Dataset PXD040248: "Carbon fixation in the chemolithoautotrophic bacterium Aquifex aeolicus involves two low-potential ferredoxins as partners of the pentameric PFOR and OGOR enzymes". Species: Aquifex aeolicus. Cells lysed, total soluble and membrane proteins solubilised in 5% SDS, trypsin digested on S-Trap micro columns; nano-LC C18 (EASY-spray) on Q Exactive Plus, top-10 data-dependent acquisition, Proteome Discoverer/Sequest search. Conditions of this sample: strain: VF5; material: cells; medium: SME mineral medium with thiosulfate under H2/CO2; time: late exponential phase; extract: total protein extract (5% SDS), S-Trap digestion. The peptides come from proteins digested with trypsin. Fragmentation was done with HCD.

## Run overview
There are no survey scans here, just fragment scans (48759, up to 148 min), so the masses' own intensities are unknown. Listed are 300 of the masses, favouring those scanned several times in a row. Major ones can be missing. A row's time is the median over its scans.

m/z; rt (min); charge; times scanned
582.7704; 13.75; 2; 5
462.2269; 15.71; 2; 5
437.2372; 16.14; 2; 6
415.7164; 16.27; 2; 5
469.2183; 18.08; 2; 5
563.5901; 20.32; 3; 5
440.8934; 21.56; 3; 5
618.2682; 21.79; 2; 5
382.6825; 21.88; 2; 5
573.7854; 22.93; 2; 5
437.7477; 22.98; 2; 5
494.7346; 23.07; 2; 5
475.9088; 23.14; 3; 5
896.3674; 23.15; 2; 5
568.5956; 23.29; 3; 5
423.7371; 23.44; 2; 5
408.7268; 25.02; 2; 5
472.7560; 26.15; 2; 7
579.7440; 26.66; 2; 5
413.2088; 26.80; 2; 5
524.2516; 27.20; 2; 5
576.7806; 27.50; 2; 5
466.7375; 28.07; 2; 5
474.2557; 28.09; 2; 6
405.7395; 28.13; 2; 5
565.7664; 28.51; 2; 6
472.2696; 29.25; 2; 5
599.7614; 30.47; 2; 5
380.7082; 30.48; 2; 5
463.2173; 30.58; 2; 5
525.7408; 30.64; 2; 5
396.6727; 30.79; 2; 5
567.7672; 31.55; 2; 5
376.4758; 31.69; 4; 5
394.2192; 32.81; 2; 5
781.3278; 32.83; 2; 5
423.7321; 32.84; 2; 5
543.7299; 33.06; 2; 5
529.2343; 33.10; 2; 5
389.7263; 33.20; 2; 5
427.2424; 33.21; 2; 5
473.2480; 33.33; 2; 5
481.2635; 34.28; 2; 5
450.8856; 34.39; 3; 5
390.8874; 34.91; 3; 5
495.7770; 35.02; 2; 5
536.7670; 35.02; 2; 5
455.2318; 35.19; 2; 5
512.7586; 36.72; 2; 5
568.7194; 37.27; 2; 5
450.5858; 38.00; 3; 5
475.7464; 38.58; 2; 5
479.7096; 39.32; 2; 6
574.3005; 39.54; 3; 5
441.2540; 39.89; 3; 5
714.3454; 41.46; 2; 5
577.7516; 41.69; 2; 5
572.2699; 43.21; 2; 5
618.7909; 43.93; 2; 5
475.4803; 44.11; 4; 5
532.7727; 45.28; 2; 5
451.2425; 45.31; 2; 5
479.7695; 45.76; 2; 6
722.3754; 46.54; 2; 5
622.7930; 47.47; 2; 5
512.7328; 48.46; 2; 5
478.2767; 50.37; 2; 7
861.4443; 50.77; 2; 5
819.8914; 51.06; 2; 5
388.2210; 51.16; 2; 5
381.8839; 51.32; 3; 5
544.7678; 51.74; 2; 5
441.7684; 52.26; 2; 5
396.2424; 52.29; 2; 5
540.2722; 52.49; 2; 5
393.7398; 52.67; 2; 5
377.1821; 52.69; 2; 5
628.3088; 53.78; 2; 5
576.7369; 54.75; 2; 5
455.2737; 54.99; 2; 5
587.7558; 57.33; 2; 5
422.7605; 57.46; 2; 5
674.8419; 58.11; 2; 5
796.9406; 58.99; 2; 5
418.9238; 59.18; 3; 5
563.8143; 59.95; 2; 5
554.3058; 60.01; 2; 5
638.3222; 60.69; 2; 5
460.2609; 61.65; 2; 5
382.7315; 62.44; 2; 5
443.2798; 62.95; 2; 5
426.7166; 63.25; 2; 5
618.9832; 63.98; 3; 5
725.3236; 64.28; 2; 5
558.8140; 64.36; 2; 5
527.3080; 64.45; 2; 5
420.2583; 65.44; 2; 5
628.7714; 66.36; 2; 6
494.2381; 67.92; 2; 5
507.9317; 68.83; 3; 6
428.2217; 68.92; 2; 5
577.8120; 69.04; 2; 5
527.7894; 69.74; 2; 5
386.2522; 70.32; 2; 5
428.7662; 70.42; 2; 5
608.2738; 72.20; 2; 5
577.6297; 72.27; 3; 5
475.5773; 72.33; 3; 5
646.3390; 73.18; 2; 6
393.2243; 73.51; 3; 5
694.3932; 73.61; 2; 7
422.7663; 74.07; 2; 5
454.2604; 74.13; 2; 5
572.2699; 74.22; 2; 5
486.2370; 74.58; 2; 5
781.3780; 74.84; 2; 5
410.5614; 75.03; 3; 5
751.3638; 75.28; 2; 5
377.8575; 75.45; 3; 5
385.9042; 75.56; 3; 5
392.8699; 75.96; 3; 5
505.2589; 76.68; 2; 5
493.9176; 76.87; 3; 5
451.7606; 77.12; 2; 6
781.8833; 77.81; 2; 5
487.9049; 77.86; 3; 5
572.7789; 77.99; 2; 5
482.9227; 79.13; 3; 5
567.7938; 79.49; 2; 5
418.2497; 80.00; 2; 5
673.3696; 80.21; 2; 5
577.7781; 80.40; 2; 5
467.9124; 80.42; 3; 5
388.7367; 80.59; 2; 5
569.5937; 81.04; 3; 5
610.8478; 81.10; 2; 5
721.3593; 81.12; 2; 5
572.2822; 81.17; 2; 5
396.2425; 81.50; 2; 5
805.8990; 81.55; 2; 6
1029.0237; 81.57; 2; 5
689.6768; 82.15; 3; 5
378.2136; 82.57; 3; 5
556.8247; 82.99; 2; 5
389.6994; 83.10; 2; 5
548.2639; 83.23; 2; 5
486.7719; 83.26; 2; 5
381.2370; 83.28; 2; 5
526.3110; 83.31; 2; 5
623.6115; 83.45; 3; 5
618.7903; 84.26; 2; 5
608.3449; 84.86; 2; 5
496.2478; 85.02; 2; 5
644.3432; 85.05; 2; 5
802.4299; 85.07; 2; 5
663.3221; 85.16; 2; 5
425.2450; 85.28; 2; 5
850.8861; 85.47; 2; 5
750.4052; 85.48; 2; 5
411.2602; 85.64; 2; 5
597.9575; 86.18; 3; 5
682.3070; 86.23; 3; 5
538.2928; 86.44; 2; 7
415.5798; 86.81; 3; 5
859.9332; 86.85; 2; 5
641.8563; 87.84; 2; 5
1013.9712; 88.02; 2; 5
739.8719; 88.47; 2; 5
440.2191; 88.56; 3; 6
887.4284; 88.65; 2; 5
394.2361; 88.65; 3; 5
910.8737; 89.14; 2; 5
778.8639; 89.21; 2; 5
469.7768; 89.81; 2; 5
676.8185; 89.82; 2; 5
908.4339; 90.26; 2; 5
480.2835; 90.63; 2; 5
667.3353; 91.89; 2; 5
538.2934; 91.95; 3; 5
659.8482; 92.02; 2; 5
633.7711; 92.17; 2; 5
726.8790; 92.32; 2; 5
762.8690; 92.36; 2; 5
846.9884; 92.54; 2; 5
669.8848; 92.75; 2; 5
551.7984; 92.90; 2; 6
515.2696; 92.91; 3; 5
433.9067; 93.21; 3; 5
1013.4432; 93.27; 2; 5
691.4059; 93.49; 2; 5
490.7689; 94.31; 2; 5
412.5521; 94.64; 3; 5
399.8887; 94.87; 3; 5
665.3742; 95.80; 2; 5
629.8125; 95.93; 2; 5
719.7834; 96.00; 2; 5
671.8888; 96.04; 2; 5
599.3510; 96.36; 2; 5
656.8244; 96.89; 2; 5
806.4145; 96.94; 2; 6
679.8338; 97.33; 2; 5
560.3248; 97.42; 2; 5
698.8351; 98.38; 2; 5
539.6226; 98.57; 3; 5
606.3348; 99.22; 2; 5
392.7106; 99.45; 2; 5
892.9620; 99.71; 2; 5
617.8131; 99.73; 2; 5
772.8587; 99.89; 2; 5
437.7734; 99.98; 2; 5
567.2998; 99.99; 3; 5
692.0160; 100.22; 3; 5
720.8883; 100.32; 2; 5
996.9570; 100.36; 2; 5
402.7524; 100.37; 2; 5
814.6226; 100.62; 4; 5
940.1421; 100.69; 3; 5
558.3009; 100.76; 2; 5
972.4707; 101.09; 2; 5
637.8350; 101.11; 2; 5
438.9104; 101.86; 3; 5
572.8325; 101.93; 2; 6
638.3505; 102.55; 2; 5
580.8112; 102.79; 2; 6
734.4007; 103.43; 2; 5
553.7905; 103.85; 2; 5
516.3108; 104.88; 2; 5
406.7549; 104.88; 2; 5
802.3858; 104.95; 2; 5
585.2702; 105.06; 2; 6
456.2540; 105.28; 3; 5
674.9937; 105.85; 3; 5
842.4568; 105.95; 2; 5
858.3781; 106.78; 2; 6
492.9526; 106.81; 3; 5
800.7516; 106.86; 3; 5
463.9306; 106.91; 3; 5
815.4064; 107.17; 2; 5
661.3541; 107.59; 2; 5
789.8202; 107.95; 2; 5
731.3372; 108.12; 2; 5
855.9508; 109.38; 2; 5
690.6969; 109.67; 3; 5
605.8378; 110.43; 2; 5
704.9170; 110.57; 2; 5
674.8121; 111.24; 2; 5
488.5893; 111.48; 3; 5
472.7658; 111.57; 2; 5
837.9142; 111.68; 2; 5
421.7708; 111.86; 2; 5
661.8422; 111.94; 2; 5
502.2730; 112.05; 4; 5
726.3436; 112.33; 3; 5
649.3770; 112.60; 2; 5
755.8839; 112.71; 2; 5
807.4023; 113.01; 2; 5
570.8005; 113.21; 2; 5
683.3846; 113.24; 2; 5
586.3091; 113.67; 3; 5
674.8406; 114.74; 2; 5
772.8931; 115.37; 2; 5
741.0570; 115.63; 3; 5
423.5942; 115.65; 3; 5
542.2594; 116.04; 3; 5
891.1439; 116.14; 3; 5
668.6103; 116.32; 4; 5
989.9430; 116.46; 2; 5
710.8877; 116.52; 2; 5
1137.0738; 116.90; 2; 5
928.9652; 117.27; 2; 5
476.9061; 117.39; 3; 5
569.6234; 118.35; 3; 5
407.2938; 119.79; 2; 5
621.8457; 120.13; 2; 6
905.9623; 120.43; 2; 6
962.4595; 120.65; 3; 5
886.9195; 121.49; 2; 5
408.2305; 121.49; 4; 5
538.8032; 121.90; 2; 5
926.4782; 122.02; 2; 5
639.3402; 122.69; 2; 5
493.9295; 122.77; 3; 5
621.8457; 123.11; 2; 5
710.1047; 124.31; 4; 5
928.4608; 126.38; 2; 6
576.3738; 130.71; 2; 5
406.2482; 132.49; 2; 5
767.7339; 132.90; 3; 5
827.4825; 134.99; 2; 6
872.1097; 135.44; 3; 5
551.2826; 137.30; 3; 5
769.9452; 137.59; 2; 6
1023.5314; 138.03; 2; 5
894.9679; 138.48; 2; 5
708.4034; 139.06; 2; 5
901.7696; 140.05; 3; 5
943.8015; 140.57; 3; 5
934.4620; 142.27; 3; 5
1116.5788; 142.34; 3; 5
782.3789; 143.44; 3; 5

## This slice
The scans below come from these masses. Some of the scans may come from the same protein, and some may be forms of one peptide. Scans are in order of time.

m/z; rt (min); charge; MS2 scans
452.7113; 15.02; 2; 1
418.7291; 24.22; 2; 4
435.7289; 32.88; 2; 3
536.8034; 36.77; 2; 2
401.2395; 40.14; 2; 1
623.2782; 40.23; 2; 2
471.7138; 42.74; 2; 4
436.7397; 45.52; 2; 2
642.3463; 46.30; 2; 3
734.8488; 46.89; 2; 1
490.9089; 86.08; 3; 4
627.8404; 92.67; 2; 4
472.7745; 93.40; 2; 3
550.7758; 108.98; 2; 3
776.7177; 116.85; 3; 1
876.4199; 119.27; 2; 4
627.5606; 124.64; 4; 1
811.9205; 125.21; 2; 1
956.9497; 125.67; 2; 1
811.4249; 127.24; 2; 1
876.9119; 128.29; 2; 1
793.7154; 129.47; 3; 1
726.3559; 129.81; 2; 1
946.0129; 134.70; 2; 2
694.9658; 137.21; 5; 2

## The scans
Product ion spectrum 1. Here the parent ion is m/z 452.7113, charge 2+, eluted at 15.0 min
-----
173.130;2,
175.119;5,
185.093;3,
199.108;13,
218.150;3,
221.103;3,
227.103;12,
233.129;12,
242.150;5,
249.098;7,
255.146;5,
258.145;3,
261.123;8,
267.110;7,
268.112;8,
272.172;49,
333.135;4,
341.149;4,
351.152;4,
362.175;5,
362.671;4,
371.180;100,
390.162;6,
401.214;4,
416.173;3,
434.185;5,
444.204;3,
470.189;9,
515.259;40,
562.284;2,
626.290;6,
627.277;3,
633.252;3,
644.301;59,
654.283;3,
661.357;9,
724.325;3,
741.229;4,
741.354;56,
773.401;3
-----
Peak identities:
175.12: y1
199.11: int(PE-CO)
227.10: int(PE)
233.13: a2
255.15: y2-NH3
261.12: b2
272.17: y2
341.15: int(PEN)
362.18: a3
362.67: y6-NH3++
371.18: y6++
390.16: b3
401.21: y3
470.19: int(PENE)
515.26: y4
626.29: y5-H2O
627.28: y5-NH3
633.25: b5
644.30: y5
724.33: y6-NH3
741.35: y6
Proposed peptides: {"YPENEPR": "99%"}

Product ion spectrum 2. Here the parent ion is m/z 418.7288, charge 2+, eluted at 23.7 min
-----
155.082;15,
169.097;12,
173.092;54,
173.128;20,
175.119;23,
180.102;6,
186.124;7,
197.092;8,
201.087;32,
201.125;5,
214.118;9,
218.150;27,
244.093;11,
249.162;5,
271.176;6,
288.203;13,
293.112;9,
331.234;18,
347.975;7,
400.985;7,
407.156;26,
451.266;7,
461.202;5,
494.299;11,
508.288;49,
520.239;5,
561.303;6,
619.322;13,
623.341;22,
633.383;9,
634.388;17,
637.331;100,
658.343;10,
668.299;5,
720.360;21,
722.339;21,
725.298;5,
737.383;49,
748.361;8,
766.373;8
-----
Peak identities:
186.12: a2
197.09: b2-NH3
201.13: y2-NH3
214.12: b2
218.15: y2
331.23: y3
407.16: int(NEY)
494.30: y4
520.24: int(NEYI)
623.34: y5
720.36: y6-NH3
737.38: y6
Proposed peptides: {"VNEYIAK": "99%"}
Likely co-fragmented peptide: AEEGYIR/2 at m/z 419.21, with y1 175.12, b2 201.09, y2 288.20, y3 451.27, y4 508.29, y5 637.33, y6 766.37

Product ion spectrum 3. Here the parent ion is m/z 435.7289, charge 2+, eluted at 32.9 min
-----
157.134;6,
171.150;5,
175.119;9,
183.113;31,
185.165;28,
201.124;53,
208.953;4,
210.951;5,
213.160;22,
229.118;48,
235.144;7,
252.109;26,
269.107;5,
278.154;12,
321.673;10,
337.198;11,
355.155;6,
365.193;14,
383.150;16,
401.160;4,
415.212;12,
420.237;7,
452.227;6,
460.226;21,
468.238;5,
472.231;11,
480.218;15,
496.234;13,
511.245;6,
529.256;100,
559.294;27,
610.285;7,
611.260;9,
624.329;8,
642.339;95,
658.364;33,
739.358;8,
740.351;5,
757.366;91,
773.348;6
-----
Peak identities:
201.12: a2
229.12: b2
252.11: int(GGH)
269.11: int(HM)
278.15: y2
321.67: y6++
365.19: int(IGGH)
383.15: int(GGHM)
415.21: y3
472.23: y4
529.26: y5
642.34: y6
739.36: y7-H2O
757.37: y7
Proposed peptides: {"LDIGGHMK": "99%"}

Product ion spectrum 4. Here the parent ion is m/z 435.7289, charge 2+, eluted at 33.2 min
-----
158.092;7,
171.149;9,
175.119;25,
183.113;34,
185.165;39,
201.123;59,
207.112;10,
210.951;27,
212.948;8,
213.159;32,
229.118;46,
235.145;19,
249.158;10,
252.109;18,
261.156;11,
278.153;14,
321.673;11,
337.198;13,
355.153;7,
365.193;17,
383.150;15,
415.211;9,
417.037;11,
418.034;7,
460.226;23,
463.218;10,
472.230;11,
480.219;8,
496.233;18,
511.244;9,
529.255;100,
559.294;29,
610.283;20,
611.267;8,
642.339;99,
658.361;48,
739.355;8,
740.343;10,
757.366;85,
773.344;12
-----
The same precursor as scan 3 and at about the same time. Recurring here: scan 3's b2, y2, y3, y4, y5, y6, y6++ and y7.
Peak identities:
201.12: a2
229.12: b2
252.11: int(GGH)
278.15: y2
321.67: y6++
365.19: int(IGGH)
383.15: int(GGHM)
415.21: y3
472.23: y4
529.26: y5
642.34: y6
739.36: y7-H2O
740.34: y7-NH3
757.37: y7
Proposed peptides: {"LDIGGHMK": "99%"}

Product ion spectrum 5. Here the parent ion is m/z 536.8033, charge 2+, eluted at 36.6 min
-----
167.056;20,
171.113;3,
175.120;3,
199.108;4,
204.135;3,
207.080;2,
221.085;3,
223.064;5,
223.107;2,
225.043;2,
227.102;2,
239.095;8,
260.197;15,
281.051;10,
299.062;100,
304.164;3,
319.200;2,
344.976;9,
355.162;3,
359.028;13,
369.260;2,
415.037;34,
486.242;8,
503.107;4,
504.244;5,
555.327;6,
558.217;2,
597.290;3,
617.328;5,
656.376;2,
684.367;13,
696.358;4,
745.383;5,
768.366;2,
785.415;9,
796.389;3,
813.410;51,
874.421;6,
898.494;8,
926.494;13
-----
Peak identities:
260.20: y2
369.26: b3
555.33: b5
656.38: a6
684.37: b6
785.42: a7
796.39: b7-NH3
813.41: b7
898.49: y8-H2O
926.49: b8
Proposed peptides: {"RLVGEEEIK": "99%"}

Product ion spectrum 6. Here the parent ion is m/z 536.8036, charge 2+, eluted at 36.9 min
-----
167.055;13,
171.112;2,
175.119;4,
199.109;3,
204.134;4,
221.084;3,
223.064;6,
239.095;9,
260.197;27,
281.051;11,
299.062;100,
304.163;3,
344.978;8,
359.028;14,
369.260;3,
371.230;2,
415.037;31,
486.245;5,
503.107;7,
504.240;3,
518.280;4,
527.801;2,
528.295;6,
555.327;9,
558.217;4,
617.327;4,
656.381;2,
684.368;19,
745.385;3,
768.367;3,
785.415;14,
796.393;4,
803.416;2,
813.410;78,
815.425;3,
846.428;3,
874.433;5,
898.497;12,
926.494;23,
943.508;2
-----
The same precursor as scan 5 and at about the same time. Shared peaks include scan 5's b3, b5, b6, b7, b8 and y2.
Peak identities:
260.20: y2
369.26: b3
371.23: y3-H2O
518.28: y4
527.80: parent-H2O++
528.30: parent-NH3++
555.33: b5
684.37: b6
785.42: a7
803.42: y7
813.41: b7
898.50: a8
926.49: b8
Proposed peptides: {"RLVGEEEIK": "99%"}

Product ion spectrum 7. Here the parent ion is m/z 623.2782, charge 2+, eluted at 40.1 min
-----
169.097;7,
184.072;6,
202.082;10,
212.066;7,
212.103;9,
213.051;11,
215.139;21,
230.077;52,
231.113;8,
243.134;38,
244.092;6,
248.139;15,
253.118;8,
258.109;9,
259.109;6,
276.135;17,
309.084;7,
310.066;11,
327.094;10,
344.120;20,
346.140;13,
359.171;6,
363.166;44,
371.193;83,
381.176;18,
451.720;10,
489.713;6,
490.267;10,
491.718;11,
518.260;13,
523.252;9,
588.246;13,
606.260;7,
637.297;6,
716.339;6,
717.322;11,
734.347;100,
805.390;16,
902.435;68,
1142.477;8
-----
Peak identities:
169.10: int(PA)
202.08: a2
212.07: b2-H2O
212.10: int(NP)
213.05: b2-NH3
230.08: b2
327.09: b3-NH3
344.12: b3
359.17: int(PNF)
451.72: y8++
523.25: y4
637.30: y5
716.34: y6-H2O
717.32: y6-NH3
734.35: y6
805.39: y7
902.44: y8
Proposed peptides: {"NDNPAPNFNDK": "99%"}

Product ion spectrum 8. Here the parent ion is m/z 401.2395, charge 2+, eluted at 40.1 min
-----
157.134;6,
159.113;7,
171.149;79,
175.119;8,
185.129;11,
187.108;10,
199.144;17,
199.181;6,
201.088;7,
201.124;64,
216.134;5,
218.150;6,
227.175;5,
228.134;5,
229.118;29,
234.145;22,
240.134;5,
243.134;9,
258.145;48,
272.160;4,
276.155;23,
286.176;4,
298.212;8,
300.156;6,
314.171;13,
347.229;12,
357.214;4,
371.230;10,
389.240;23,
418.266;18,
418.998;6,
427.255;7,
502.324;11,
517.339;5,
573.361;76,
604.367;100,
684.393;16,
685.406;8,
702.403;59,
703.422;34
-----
Peak identities:
157.13: int(AL-CO)
185.13: int(AL)
199.18: int(LL-CO)
201.09: int(EA)
201.12: a2
227.18: int(LL)
229.12: b2
243.13: int(LE)
258.15: y2-H2O
272.16: a3
276.16: y2
298.21: int(ALL)
300.16: b3
314.17: int(EAL)
371.23: y3-H2O
389.24: y3
427.26: int(EALL)
502.32: y4
573.36: y5
684.39: y6-H2O
702.40: y6
Proposed peptides: {"VEALLEK": "99%"}
Likely co-fragmented peptide: VVSVALSK/2 at m/z 401.76, with b2 199.14, y2 234.15, b3 286.18, y3 347.23, y4 418.27, y6 604.37

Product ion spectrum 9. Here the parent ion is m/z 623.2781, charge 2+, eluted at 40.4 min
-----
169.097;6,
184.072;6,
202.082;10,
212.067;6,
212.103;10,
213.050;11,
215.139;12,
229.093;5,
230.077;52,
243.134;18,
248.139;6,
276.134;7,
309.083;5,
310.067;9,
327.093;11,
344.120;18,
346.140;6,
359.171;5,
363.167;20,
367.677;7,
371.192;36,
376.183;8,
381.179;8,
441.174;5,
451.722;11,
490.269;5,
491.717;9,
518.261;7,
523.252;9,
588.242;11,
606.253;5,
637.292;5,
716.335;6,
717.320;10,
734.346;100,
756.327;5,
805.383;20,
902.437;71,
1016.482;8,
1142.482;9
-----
The same precursor as scan 7 and at about the same time. Shared peaks include that scan's b2, b3, y4, y5, y6, y7, y8 and y8++.
Peak identities:
169.10: int(PA)
202.08: a2
212.07: b2-H2O
212.10: int(NP)
213.05: b2-NH3
230.08: b2
327.09: b3-NH3
344.12: b3
359.17: int(PNF)
367.68: y6++
376.18: y3
441.17: b4
451.72: y8++
523.25: y4
588.24: int(PNFND)
637.29: y5
716.34: y6-H2O
717.32: y6-NH3
734.35: y6
805.38: y7
902.44: y8
1016.48: y9
Proposed peptides: {"NDNPAPNFNDK": "99%"}

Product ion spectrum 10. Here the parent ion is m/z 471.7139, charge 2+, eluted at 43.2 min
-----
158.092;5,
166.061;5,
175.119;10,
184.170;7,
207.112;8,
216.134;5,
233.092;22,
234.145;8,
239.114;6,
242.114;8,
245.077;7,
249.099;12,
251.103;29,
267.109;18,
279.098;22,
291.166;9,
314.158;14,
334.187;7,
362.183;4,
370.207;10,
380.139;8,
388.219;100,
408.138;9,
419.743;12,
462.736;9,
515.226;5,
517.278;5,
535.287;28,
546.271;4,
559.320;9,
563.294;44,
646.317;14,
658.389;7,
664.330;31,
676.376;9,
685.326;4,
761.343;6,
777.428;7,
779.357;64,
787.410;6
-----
Peak identities:
216.13: y2-H2O
234.15: y2
242.11: int(PGS)
245.08: int(DE)
251.10: a2
279.10: b2
291.17: y3
370.21: y4-H2O
388.22: y4
408.14: b3
517.28: y5-H2O
535.29: y5
646.32: y6-H2O
664.33: y6
761.34: y7-H2O
779.36: y7
Proposed peptides: {"YDEFPGSK": "99%"}

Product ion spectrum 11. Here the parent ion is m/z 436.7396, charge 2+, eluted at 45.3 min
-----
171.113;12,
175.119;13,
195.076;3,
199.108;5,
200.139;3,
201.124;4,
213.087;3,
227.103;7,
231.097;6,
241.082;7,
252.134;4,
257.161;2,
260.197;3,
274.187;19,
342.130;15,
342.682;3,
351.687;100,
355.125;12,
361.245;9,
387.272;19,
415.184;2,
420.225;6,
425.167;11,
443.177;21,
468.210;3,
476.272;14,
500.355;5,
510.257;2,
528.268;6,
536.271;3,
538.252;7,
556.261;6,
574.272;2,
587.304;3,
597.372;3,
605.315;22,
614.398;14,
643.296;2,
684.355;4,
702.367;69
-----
Peak identities:
171.11: b2
199.11: int(PE-CO)
227.10: int(PE)
260.20: y2
342.13: int(PED)
342.68: y6-H2O++
351.69: y6++
361.25: y3
443.18: int(PEDT)
476.27: y4
556.26: int(PEDTI)
587.30: y5-H2O
605.32: y5
684.36: y6-H2O
702.37: y6
Proposed peptides: {"GLPEDTIK": "99%"}

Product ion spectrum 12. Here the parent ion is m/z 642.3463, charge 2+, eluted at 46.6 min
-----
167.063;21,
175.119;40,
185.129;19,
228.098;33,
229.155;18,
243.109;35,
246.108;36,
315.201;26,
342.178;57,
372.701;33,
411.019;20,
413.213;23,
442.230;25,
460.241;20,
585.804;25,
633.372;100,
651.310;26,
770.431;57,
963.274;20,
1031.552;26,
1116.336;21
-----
Peak identities:
175.12: y1
185.13: b2
585.80: y10++
633.37: y5
770.43: y6
Proposed peptides: {"LANSQHPTFIR": "99%"}

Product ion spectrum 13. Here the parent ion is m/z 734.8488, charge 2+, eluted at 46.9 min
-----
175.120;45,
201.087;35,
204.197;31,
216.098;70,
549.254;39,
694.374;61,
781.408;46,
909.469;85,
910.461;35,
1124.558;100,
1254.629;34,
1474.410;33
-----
Peak identities:
201.09: int(AE)
216.10: b3
694.37: y6
781.41: y7
909.47: y9
1124.56: y12
Proposed peptides: {"SGAEGGTGASPYSSIK": "90%"}

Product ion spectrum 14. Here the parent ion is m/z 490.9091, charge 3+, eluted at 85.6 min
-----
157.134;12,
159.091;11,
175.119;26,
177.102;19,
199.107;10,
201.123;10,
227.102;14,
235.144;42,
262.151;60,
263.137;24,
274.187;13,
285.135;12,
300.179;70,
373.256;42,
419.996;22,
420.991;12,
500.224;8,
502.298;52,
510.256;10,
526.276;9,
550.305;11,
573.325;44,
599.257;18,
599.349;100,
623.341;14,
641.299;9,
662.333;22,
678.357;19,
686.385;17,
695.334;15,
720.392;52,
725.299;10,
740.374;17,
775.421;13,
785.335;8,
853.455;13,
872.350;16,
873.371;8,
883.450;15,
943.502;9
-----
Peak identities:
159.09: immonium W
175.12: y1
199.11: int(PE-CO)
227.10: int(PE)
274.19: y2
285.14: int(FH)
300.18: y5++
373.26: y3
502.30: y4
599.26: b6
599.35: y5
686.39: y6
785.34: b7
943.50: y8
Proposed peptides: {"GGEFHAWSPEVVR": "99%"}

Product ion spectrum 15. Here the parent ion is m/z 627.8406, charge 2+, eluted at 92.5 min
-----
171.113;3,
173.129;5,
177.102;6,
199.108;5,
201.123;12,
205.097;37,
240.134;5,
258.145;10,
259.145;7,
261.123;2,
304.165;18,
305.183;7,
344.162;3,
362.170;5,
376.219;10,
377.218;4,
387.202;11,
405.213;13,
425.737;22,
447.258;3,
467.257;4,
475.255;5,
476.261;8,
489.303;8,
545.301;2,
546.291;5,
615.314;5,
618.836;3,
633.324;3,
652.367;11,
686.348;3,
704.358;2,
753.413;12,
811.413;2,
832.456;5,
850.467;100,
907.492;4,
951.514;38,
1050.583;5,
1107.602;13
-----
Peak identities:
171.11: int(TP-CO)
177.10: a2
199.11: int(TP)
201.12: y2-NH3
205.10: b2
240.13: int(GVT-H2O)
258.15: int(GVT)
304.17: b3
305.18: y3
344.16: int(PTY-H2O)
362.17: int(PTY)
376.22: y4
377.22: a4
387.20: b4-H2O
405.21: b4
425.74: y8++
467.26: y9-H2O++
475.26: int(PTYL)
476.26: y9++
489.30: y5
545.30: y11-H2O++
546.29: int(PTYLA)
618.84: parent-H2O++
633.32: int(PTYLAS)
652.37: y6
753.41: y7
832.46: y8-H2O
850.47: y8
951.51: y9
1050.58: y10
1107.60: y11
Proposed peptides: {"FGVTPTYLASAK": "99%"}

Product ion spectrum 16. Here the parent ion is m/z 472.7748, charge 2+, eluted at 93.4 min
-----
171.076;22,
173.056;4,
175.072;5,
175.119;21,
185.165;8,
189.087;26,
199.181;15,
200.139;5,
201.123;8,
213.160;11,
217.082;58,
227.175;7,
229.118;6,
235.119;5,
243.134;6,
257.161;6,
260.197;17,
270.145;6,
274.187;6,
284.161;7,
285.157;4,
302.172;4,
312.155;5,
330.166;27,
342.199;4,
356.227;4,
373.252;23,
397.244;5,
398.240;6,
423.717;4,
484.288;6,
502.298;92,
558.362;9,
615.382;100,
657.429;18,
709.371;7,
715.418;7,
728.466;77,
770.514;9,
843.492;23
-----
Peak identities:
175.12: y1
189.09: a2
199.18: int(LL-CO)
201.12: int(DL-CO)
217.08: b2
227.18: int(LL)
229.12: int(DL)
243.13: int(LE)
257.16: y2-NH3
274.19: y2
302.17: a3
312.16: b3-H2O
330.17: b3
342.20: int(DLL)
356.23: y3-NH3
373.25: y3
484.29: y4-H2O
502.30: y4
615.38: y5
728.47: y6
843.49: y7
Proposed peptides: {"TDLLEVVR": "99%"}

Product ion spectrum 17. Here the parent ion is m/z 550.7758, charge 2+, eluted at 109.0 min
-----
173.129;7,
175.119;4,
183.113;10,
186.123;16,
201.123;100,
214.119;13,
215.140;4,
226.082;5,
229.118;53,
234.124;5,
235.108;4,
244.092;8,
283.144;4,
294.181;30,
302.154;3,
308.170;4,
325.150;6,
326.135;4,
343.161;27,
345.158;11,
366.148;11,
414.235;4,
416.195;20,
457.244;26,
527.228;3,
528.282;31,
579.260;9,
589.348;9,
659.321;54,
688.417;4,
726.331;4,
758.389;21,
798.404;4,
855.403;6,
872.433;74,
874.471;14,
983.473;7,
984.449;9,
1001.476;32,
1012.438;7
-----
Peak identities:
186.12: int(NV-CO)
201.12: a2
214.12: int(NV)
226.08: int(EN-H2O)
229.12: b2
235.11: int(AY)
244.09: int(EN)
294.18: y2
302.15: int(VMA)
325.15: b3-H2O
326.14: b3-NH3
343.16: b3
345.16: int(NVM)
366.15: int(MAY)
416.20: int(NVMA)
457.24: y3
528.28: y4
659.32: y5
758.39: y6
855.40: y7-NH3
872.43: y7
983.47: y8-H2O
984.45: y8-NH3
1001.48: y8
Proposed peptides: {"VENVMAYFK": "99%"}

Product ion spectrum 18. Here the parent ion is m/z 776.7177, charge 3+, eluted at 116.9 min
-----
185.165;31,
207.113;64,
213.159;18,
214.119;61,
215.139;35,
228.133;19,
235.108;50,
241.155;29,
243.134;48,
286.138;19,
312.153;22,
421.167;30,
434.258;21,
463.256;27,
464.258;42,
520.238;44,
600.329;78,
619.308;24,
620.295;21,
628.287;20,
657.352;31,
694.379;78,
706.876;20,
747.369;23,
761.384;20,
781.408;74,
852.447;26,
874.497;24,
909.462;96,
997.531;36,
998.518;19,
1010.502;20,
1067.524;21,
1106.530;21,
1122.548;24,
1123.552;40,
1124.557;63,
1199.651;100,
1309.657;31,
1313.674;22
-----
Relative to scan 13, the neutral mass is about 859.45 Da heavier. The peaks in common include that scan's y6, y7, y9 and y12.
Peak identities:
207.11: a2
228.13: int(VQ)
235.11: b2
286.14: int(ADV)
421.17: b4
434.26: y4
520.24: b5
619.31: b6
694.38: y6
747.37: b7
781.41: y7
852.45: y8
909.46: y9
1010.50: y10
1067.52: y11
1106.53: y12-H2O
1124.56: y12
Proposed peptides: {"AYADVVQISGAEGGTGASPYSSIK": "99%"}

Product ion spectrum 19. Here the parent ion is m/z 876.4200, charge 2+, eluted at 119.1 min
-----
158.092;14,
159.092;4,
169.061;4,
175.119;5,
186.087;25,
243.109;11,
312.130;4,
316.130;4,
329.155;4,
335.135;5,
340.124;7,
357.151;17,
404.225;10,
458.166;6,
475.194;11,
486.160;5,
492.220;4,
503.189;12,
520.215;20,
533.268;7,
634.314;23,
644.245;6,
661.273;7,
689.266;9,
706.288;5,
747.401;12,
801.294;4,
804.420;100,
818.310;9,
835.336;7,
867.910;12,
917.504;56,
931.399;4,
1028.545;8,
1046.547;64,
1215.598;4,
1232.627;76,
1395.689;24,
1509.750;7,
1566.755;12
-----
Peak identities:
158.09: a2
159.09: immonium W
169.06: b2-NH3
175.12: y1
186.09: b2
243.11: b3
316.13: int(WE)
329.16: a4
335.14: int(GNY)
340.12: b4-NH3
357.15: b4
404.23: y3
492.22: a5
503.19: b5-NH3
520.22: b5
533.27: y4
634.31: y5
689.27: b6-NH3
706.29: b6
747.40: y6
804.42: y7
818.31: b7-NH3
835.34: b7
867.91: parent-NH3++
917.50: y8
931.40: b8-NH3
1028.55: y9-H2O
1046.55: y9
1215.60: y10-NH3
1232.63: y10
1395.69: y11
1566.76: y13
Proposed peptides: {"NAGNYWEIGLTETQR": "99%"}

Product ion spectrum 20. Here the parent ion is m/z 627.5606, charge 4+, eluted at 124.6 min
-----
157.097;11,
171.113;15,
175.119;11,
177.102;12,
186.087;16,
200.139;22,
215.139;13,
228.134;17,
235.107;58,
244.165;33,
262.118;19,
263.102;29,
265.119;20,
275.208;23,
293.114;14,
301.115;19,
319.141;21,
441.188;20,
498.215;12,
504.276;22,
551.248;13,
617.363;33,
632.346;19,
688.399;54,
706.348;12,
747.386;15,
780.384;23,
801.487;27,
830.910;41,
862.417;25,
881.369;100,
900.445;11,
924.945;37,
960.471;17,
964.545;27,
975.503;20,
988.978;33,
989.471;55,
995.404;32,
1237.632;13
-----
Peak identities:
157.10: b2
186.09: int(GAG)
275.21: y2
319.14: int(GFN)
747.39: y6
780.38: y14++
830.91: y15++
862.42: y7
924.95: y17++
960.47: y18++
975.50: y8
988.98: y19++
989.47: y19++ isotope
1237.63: y10
Proposed peptides: {"VGFNLGAGMTGGHAYVLDDELDKK": "90%"}

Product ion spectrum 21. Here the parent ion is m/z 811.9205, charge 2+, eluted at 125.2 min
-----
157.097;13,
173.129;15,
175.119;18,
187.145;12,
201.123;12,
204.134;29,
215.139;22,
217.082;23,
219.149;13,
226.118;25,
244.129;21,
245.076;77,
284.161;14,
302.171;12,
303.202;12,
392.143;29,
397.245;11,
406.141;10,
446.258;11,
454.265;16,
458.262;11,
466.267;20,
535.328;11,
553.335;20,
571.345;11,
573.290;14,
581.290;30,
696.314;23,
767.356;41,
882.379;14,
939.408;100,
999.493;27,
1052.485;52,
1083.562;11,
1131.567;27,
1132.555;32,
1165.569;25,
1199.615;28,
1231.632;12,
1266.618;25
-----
Peak identities:
157.10: b2
173.13: int(SL-CO)
187.15: int(LT-CO)
201.12: int(SL)
204.13: y2
215.14: int(LT)
226.12: b3-H2O
244.13: b3
284.16: int(SLT-H2O)
302.17: int(SLT)
303.20: y3
458.26: b5
466.27: y4
553.34: b6-H2O
571.35: b6
581.29: y5
696.31: y6
767.36: y7
882.38: y8
939.41: y9
1052.49: y10
1165.57: y11
1266.62: y12
Proposed peptides: {"GVSLTLIGDAN(+0.98)DYVGK": "99%"}

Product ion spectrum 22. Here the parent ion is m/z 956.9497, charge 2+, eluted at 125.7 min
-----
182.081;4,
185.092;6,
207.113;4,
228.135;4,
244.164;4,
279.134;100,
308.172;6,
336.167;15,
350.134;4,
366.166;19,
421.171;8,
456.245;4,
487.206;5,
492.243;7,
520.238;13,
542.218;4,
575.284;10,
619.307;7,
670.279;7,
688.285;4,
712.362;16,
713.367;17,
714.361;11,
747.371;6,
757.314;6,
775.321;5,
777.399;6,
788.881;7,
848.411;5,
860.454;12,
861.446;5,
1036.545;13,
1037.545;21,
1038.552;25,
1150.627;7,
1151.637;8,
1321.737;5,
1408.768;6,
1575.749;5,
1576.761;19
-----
Against scan 18, the neutral mass is about 415.25 Da lighter. Shared peaks include that scan's b4, b5, b6 and b7. Shifted by that mass: scan 18's y6 to 279.13 (y2 here), y7 to 366.17 (y3 here).
Peak identities:
182.08: y1
207.11: a2
279.13: y2
350.13: int(YAD)
366.17: y3
421.17: b4
492.24: a5
520.24: b5
619.31: b6
747.37: b7
860.45: b8
Proposed peptides: {"AYADVVQISGAEGGTGASPY": "90%"}

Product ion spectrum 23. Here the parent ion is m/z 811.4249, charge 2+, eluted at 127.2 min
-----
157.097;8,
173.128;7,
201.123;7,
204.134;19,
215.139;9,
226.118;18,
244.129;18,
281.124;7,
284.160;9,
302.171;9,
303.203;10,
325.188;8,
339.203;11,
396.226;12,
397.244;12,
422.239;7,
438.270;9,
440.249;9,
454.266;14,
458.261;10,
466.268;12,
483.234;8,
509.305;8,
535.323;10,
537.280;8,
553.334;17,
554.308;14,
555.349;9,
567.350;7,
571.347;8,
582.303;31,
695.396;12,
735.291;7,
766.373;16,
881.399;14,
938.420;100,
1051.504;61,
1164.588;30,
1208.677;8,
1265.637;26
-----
Against scan 21, the neutral mass is about 0.99 Da lighter. The peaks in common include scan 21's b2, b3, b5, b6, y2, y3 and y4. Moved by the same mass: scan 21's y7 to 766.37, y8 to 881.40, y9 to 938.42, y10 to 1051.50, y11 to 1164.59.
Peak identities:
157.10: b2
173.13: int(SL-CO)
201.12: int(SL)
204.13: y2
215.14: int(LT)
226.12: b3-H2O
244.13: b3
284.16: int(SLT-H2O)
302.17: int(SLT)
303.20: y3
339.20: b4-H2O
440.25: b5-H2O
458.26: b5
466.27: y4
553.33: b6-H2O
571.35: b6
766.37: y7
881.40: y8
938.42: y9
1051.50: y10
1164.59: y11
1265.64: y12
Proposed peptides: {"GVSLTLIGDANDYVGK": "99%"}

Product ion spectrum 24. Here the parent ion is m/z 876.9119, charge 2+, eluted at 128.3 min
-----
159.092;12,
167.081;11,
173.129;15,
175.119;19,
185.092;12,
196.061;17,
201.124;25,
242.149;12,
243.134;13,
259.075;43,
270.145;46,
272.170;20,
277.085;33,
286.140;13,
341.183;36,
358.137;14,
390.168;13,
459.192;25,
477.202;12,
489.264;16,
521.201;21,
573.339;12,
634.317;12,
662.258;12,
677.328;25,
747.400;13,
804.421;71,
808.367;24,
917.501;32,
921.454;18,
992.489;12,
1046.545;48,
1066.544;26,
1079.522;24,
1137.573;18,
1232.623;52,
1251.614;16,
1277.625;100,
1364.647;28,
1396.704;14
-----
Against scan 19, this peptide measures about 0.98 Da heavier. Recurring here: scan 19's y1, y5, y6, y7, y8, y9 and y10. Moved by the same mass: scan 19's b4 to 358.14, b5 to 521.20.
Peak identities:
159.09: immonium W
175.12: y1
358.14: b4
521.20: b5
634.32: y5
747.40: y6
804.42: y7
917.50: y8
1046.55: y9
1232.62: y10
Proposed peptides: {"N(+0.98)AGNYWEIGLTETQR": "65%", "NAGN(+0.98)YWEIGLTETQR": "30%"}

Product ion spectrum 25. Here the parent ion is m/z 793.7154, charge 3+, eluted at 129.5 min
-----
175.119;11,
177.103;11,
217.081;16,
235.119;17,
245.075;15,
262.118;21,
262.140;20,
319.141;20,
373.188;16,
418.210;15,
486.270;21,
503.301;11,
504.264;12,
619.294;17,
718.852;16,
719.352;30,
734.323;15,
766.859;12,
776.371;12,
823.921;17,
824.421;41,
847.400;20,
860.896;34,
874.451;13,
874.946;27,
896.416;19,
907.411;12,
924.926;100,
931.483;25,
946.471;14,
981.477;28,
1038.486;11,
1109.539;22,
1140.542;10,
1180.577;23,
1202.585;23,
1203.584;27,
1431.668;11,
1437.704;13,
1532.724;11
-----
Relative to scan 20, the neutral mass is about 128.09 Da lighter. Moved by the same mass, divided by the ion's charge: scan 20's y6 to 619.29 (y5 here), y7 to 734.32 (y6 here), y10 to 1109.54 (y9 here), y17++ to 860.90 (y16++ here), y18++ to 896.42 (y17++ here).
Peak identities:
217.08: int(DE-CO)
245.08: int(DE)
262.12: int(FN)
262.14: y2
319.14: int(GFN)
418.21: b4
504.26: y4
619.29: y5
734.32: y6
766.86: b16++
847.40: b9
860.90: y16++
896.42: y17++
924.93: y18++
946.47: y8
981.48: y19++
1038.49: y20++
1109.54: y9
1140.54: y22++
1180.58: y10
1431.67: y13
1532.72: b16
Proposed peptides: {"VGFNLGAGMTGGHAYVLDDELDK": "99%"}

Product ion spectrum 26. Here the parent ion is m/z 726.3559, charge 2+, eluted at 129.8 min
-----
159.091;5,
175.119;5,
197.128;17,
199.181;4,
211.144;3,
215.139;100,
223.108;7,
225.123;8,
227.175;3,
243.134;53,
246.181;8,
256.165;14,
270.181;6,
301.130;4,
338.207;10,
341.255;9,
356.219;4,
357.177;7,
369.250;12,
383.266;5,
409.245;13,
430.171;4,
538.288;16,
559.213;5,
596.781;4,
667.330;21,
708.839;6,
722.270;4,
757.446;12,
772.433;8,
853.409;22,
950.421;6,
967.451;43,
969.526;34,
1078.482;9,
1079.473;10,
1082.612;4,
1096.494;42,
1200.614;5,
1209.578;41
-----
Peak identities:
159.09: immonium W
199.18: int(IL-CO)
215.14: a2
225.12: b2-H2O
227.18: int(IL)
243.13: b2
246.18: y2
301.13: int(NW)
338.21: b3-H2O
356.22: b3
357.18: int(LEN)
409.25: y3
430.17: int(ENW)
538.29: y4
559.21: int(ENWE)
596.78: y9-NH3++
667.33: y5
853.41: y6
950.42: y7-NH3
967.45: y7
1078.48: y8-H2O
1079.47: y8-NH3
1096.49: y8
1209.58: y9
Proposed peptides: {"EILENWEEYVK": "99%"}

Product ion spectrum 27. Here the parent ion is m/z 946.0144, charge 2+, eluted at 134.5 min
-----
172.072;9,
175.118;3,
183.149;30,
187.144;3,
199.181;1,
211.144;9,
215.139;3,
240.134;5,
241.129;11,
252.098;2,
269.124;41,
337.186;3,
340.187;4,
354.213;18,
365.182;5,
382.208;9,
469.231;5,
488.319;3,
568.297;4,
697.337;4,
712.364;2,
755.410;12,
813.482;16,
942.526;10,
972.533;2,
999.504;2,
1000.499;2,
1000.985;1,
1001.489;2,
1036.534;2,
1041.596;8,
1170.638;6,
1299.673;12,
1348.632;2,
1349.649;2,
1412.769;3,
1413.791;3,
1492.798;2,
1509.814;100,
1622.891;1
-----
Peak identities:
172.07: b2
175.12: y1
183.15: int(PI-CO)
211.14: int(PI)
241.13: a3
252.10: b3-NH3
269.12: b3
340.19: int(PIE)
354.21: a4
365.18: b4-NH3
382.21: b4
469.23: int(PIEE)
488.32: y4
568.30: int(PIEEV)
697.34: int(PIEEVE)
755.41: y13++
813.48: y7
942.53: y8
1041.60: y9
1170.64: y10
1299.67: y11
1412.77: y12
1492.80: y13-NH3
1509.81: y13
1622.89: y14
Proposed peptides: {"GNPIPIEEVEPVESILR": "99%"}

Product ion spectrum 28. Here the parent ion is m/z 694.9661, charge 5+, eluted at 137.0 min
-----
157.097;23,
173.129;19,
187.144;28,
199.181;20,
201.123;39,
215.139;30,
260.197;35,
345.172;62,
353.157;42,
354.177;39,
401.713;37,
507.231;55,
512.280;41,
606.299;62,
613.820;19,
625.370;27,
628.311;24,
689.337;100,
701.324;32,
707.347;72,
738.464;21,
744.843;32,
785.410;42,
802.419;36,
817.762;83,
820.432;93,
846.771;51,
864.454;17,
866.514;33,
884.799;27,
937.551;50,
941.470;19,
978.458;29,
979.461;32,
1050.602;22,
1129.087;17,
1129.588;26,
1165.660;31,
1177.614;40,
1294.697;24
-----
Peak identities:
157.10: int(GV)
173.13: int(VT-CO)
187.14: int(TL-CO)
201.12: int(VT)
215.14: int(TL)
260.20: y2
345.17: b7-H2O++
353.16: b3
354.18: b7++
401.71: b8-H2O++
507.23: b5
512.28: y4
606.30: b6
625.37: y5
689.34: b7-H2O
707.35: b7
785.41: y20+++
802.42: b8-H2O
817.76: y21+++
820.43: b8
846.77: y22+++
866.51: y7
937.55: y8
1129.09: y19++
1129.59: y19++ isotope
1165.66: y10
1177.61: y20++
1294.70: y11
Proposed peptides: {"HSQPGVTLISPPPHHDIYSIEDLAQLIHDLK": "99%"}

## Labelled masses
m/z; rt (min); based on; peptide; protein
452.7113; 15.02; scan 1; YPENEPR; gltB
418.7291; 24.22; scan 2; VNEYIAK; gltB
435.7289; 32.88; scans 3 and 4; LDIGGHMK; gltB
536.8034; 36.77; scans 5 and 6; RLVGEEEIK; gltB
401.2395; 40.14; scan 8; VEALLEK; gltB
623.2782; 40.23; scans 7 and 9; NDNPAPNFNDK; gltB
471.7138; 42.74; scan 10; YDEFPGSK; gltB
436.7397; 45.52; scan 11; GLPEDTIK; gltB
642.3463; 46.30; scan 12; LANSQHPTFIR; gltB
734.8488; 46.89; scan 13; SGAEGGTGASPYSSIK; gltB
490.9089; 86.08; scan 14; GGEFHAWSPEVVR; gltB
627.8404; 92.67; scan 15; FGVTPTYLASAK; gltB
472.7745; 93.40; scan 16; TDLLEVVR; gltB
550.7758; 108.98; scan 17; VENVMAYFK; gltB
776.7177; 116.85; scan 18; AYADVVQISGAEGGTGASPYSSIK; gltB
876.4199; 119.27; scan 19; NAGNYWEIGLTETQR; gltB
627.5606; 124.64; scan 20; VGFNLGAGMTGGHAYVLDDELDKK; gltB
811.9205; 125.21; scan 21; GVSLTLIGDAN(+0.98)DYVGK; gltB
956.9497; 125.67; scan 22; AYADVVQISGAEGGTGASPY; gltB
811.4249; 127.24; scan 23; GVSLTLIGDANDYVGK; gltB
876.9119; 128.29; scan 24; N(+0.98)AGNYWEIGLTETQR (site uncertain); gltB
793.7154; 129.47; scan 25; VGFNLGAGMTGGHAYVLDDELDK; gltB
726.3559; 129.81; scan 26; EILENWEEYVK; gltB
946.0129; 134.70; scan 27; GNPIPIEEVEPVESILR; gltB
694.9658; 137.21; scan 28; HSQPGVTLISPPPHHDIYSIEDLAQLIHDLK; gltB

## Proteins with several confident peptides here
- Scans 1, 2, 3, 4, 5, 6, 7, 8, 9, 10, 11, 12, 13, 14, 15, 16, 17, 18, 19, 20, 21, 22, 23, 24, 25, 26, 27 and 28: 23 peptides of Glutamate synthase [NADPH] large chain (gltB, O67512). These scans cover residues 794-801, 805-817, 837-847, 855-871, 930-941, 964-970, 973-1003, 1031-1069, 1147-1155, 1180-1195, 1199-1212, 1219-1229, 1273-1280, 1298-1313, 1392-1415, 1425-1433 and 1453-1463 of its 1493 residues.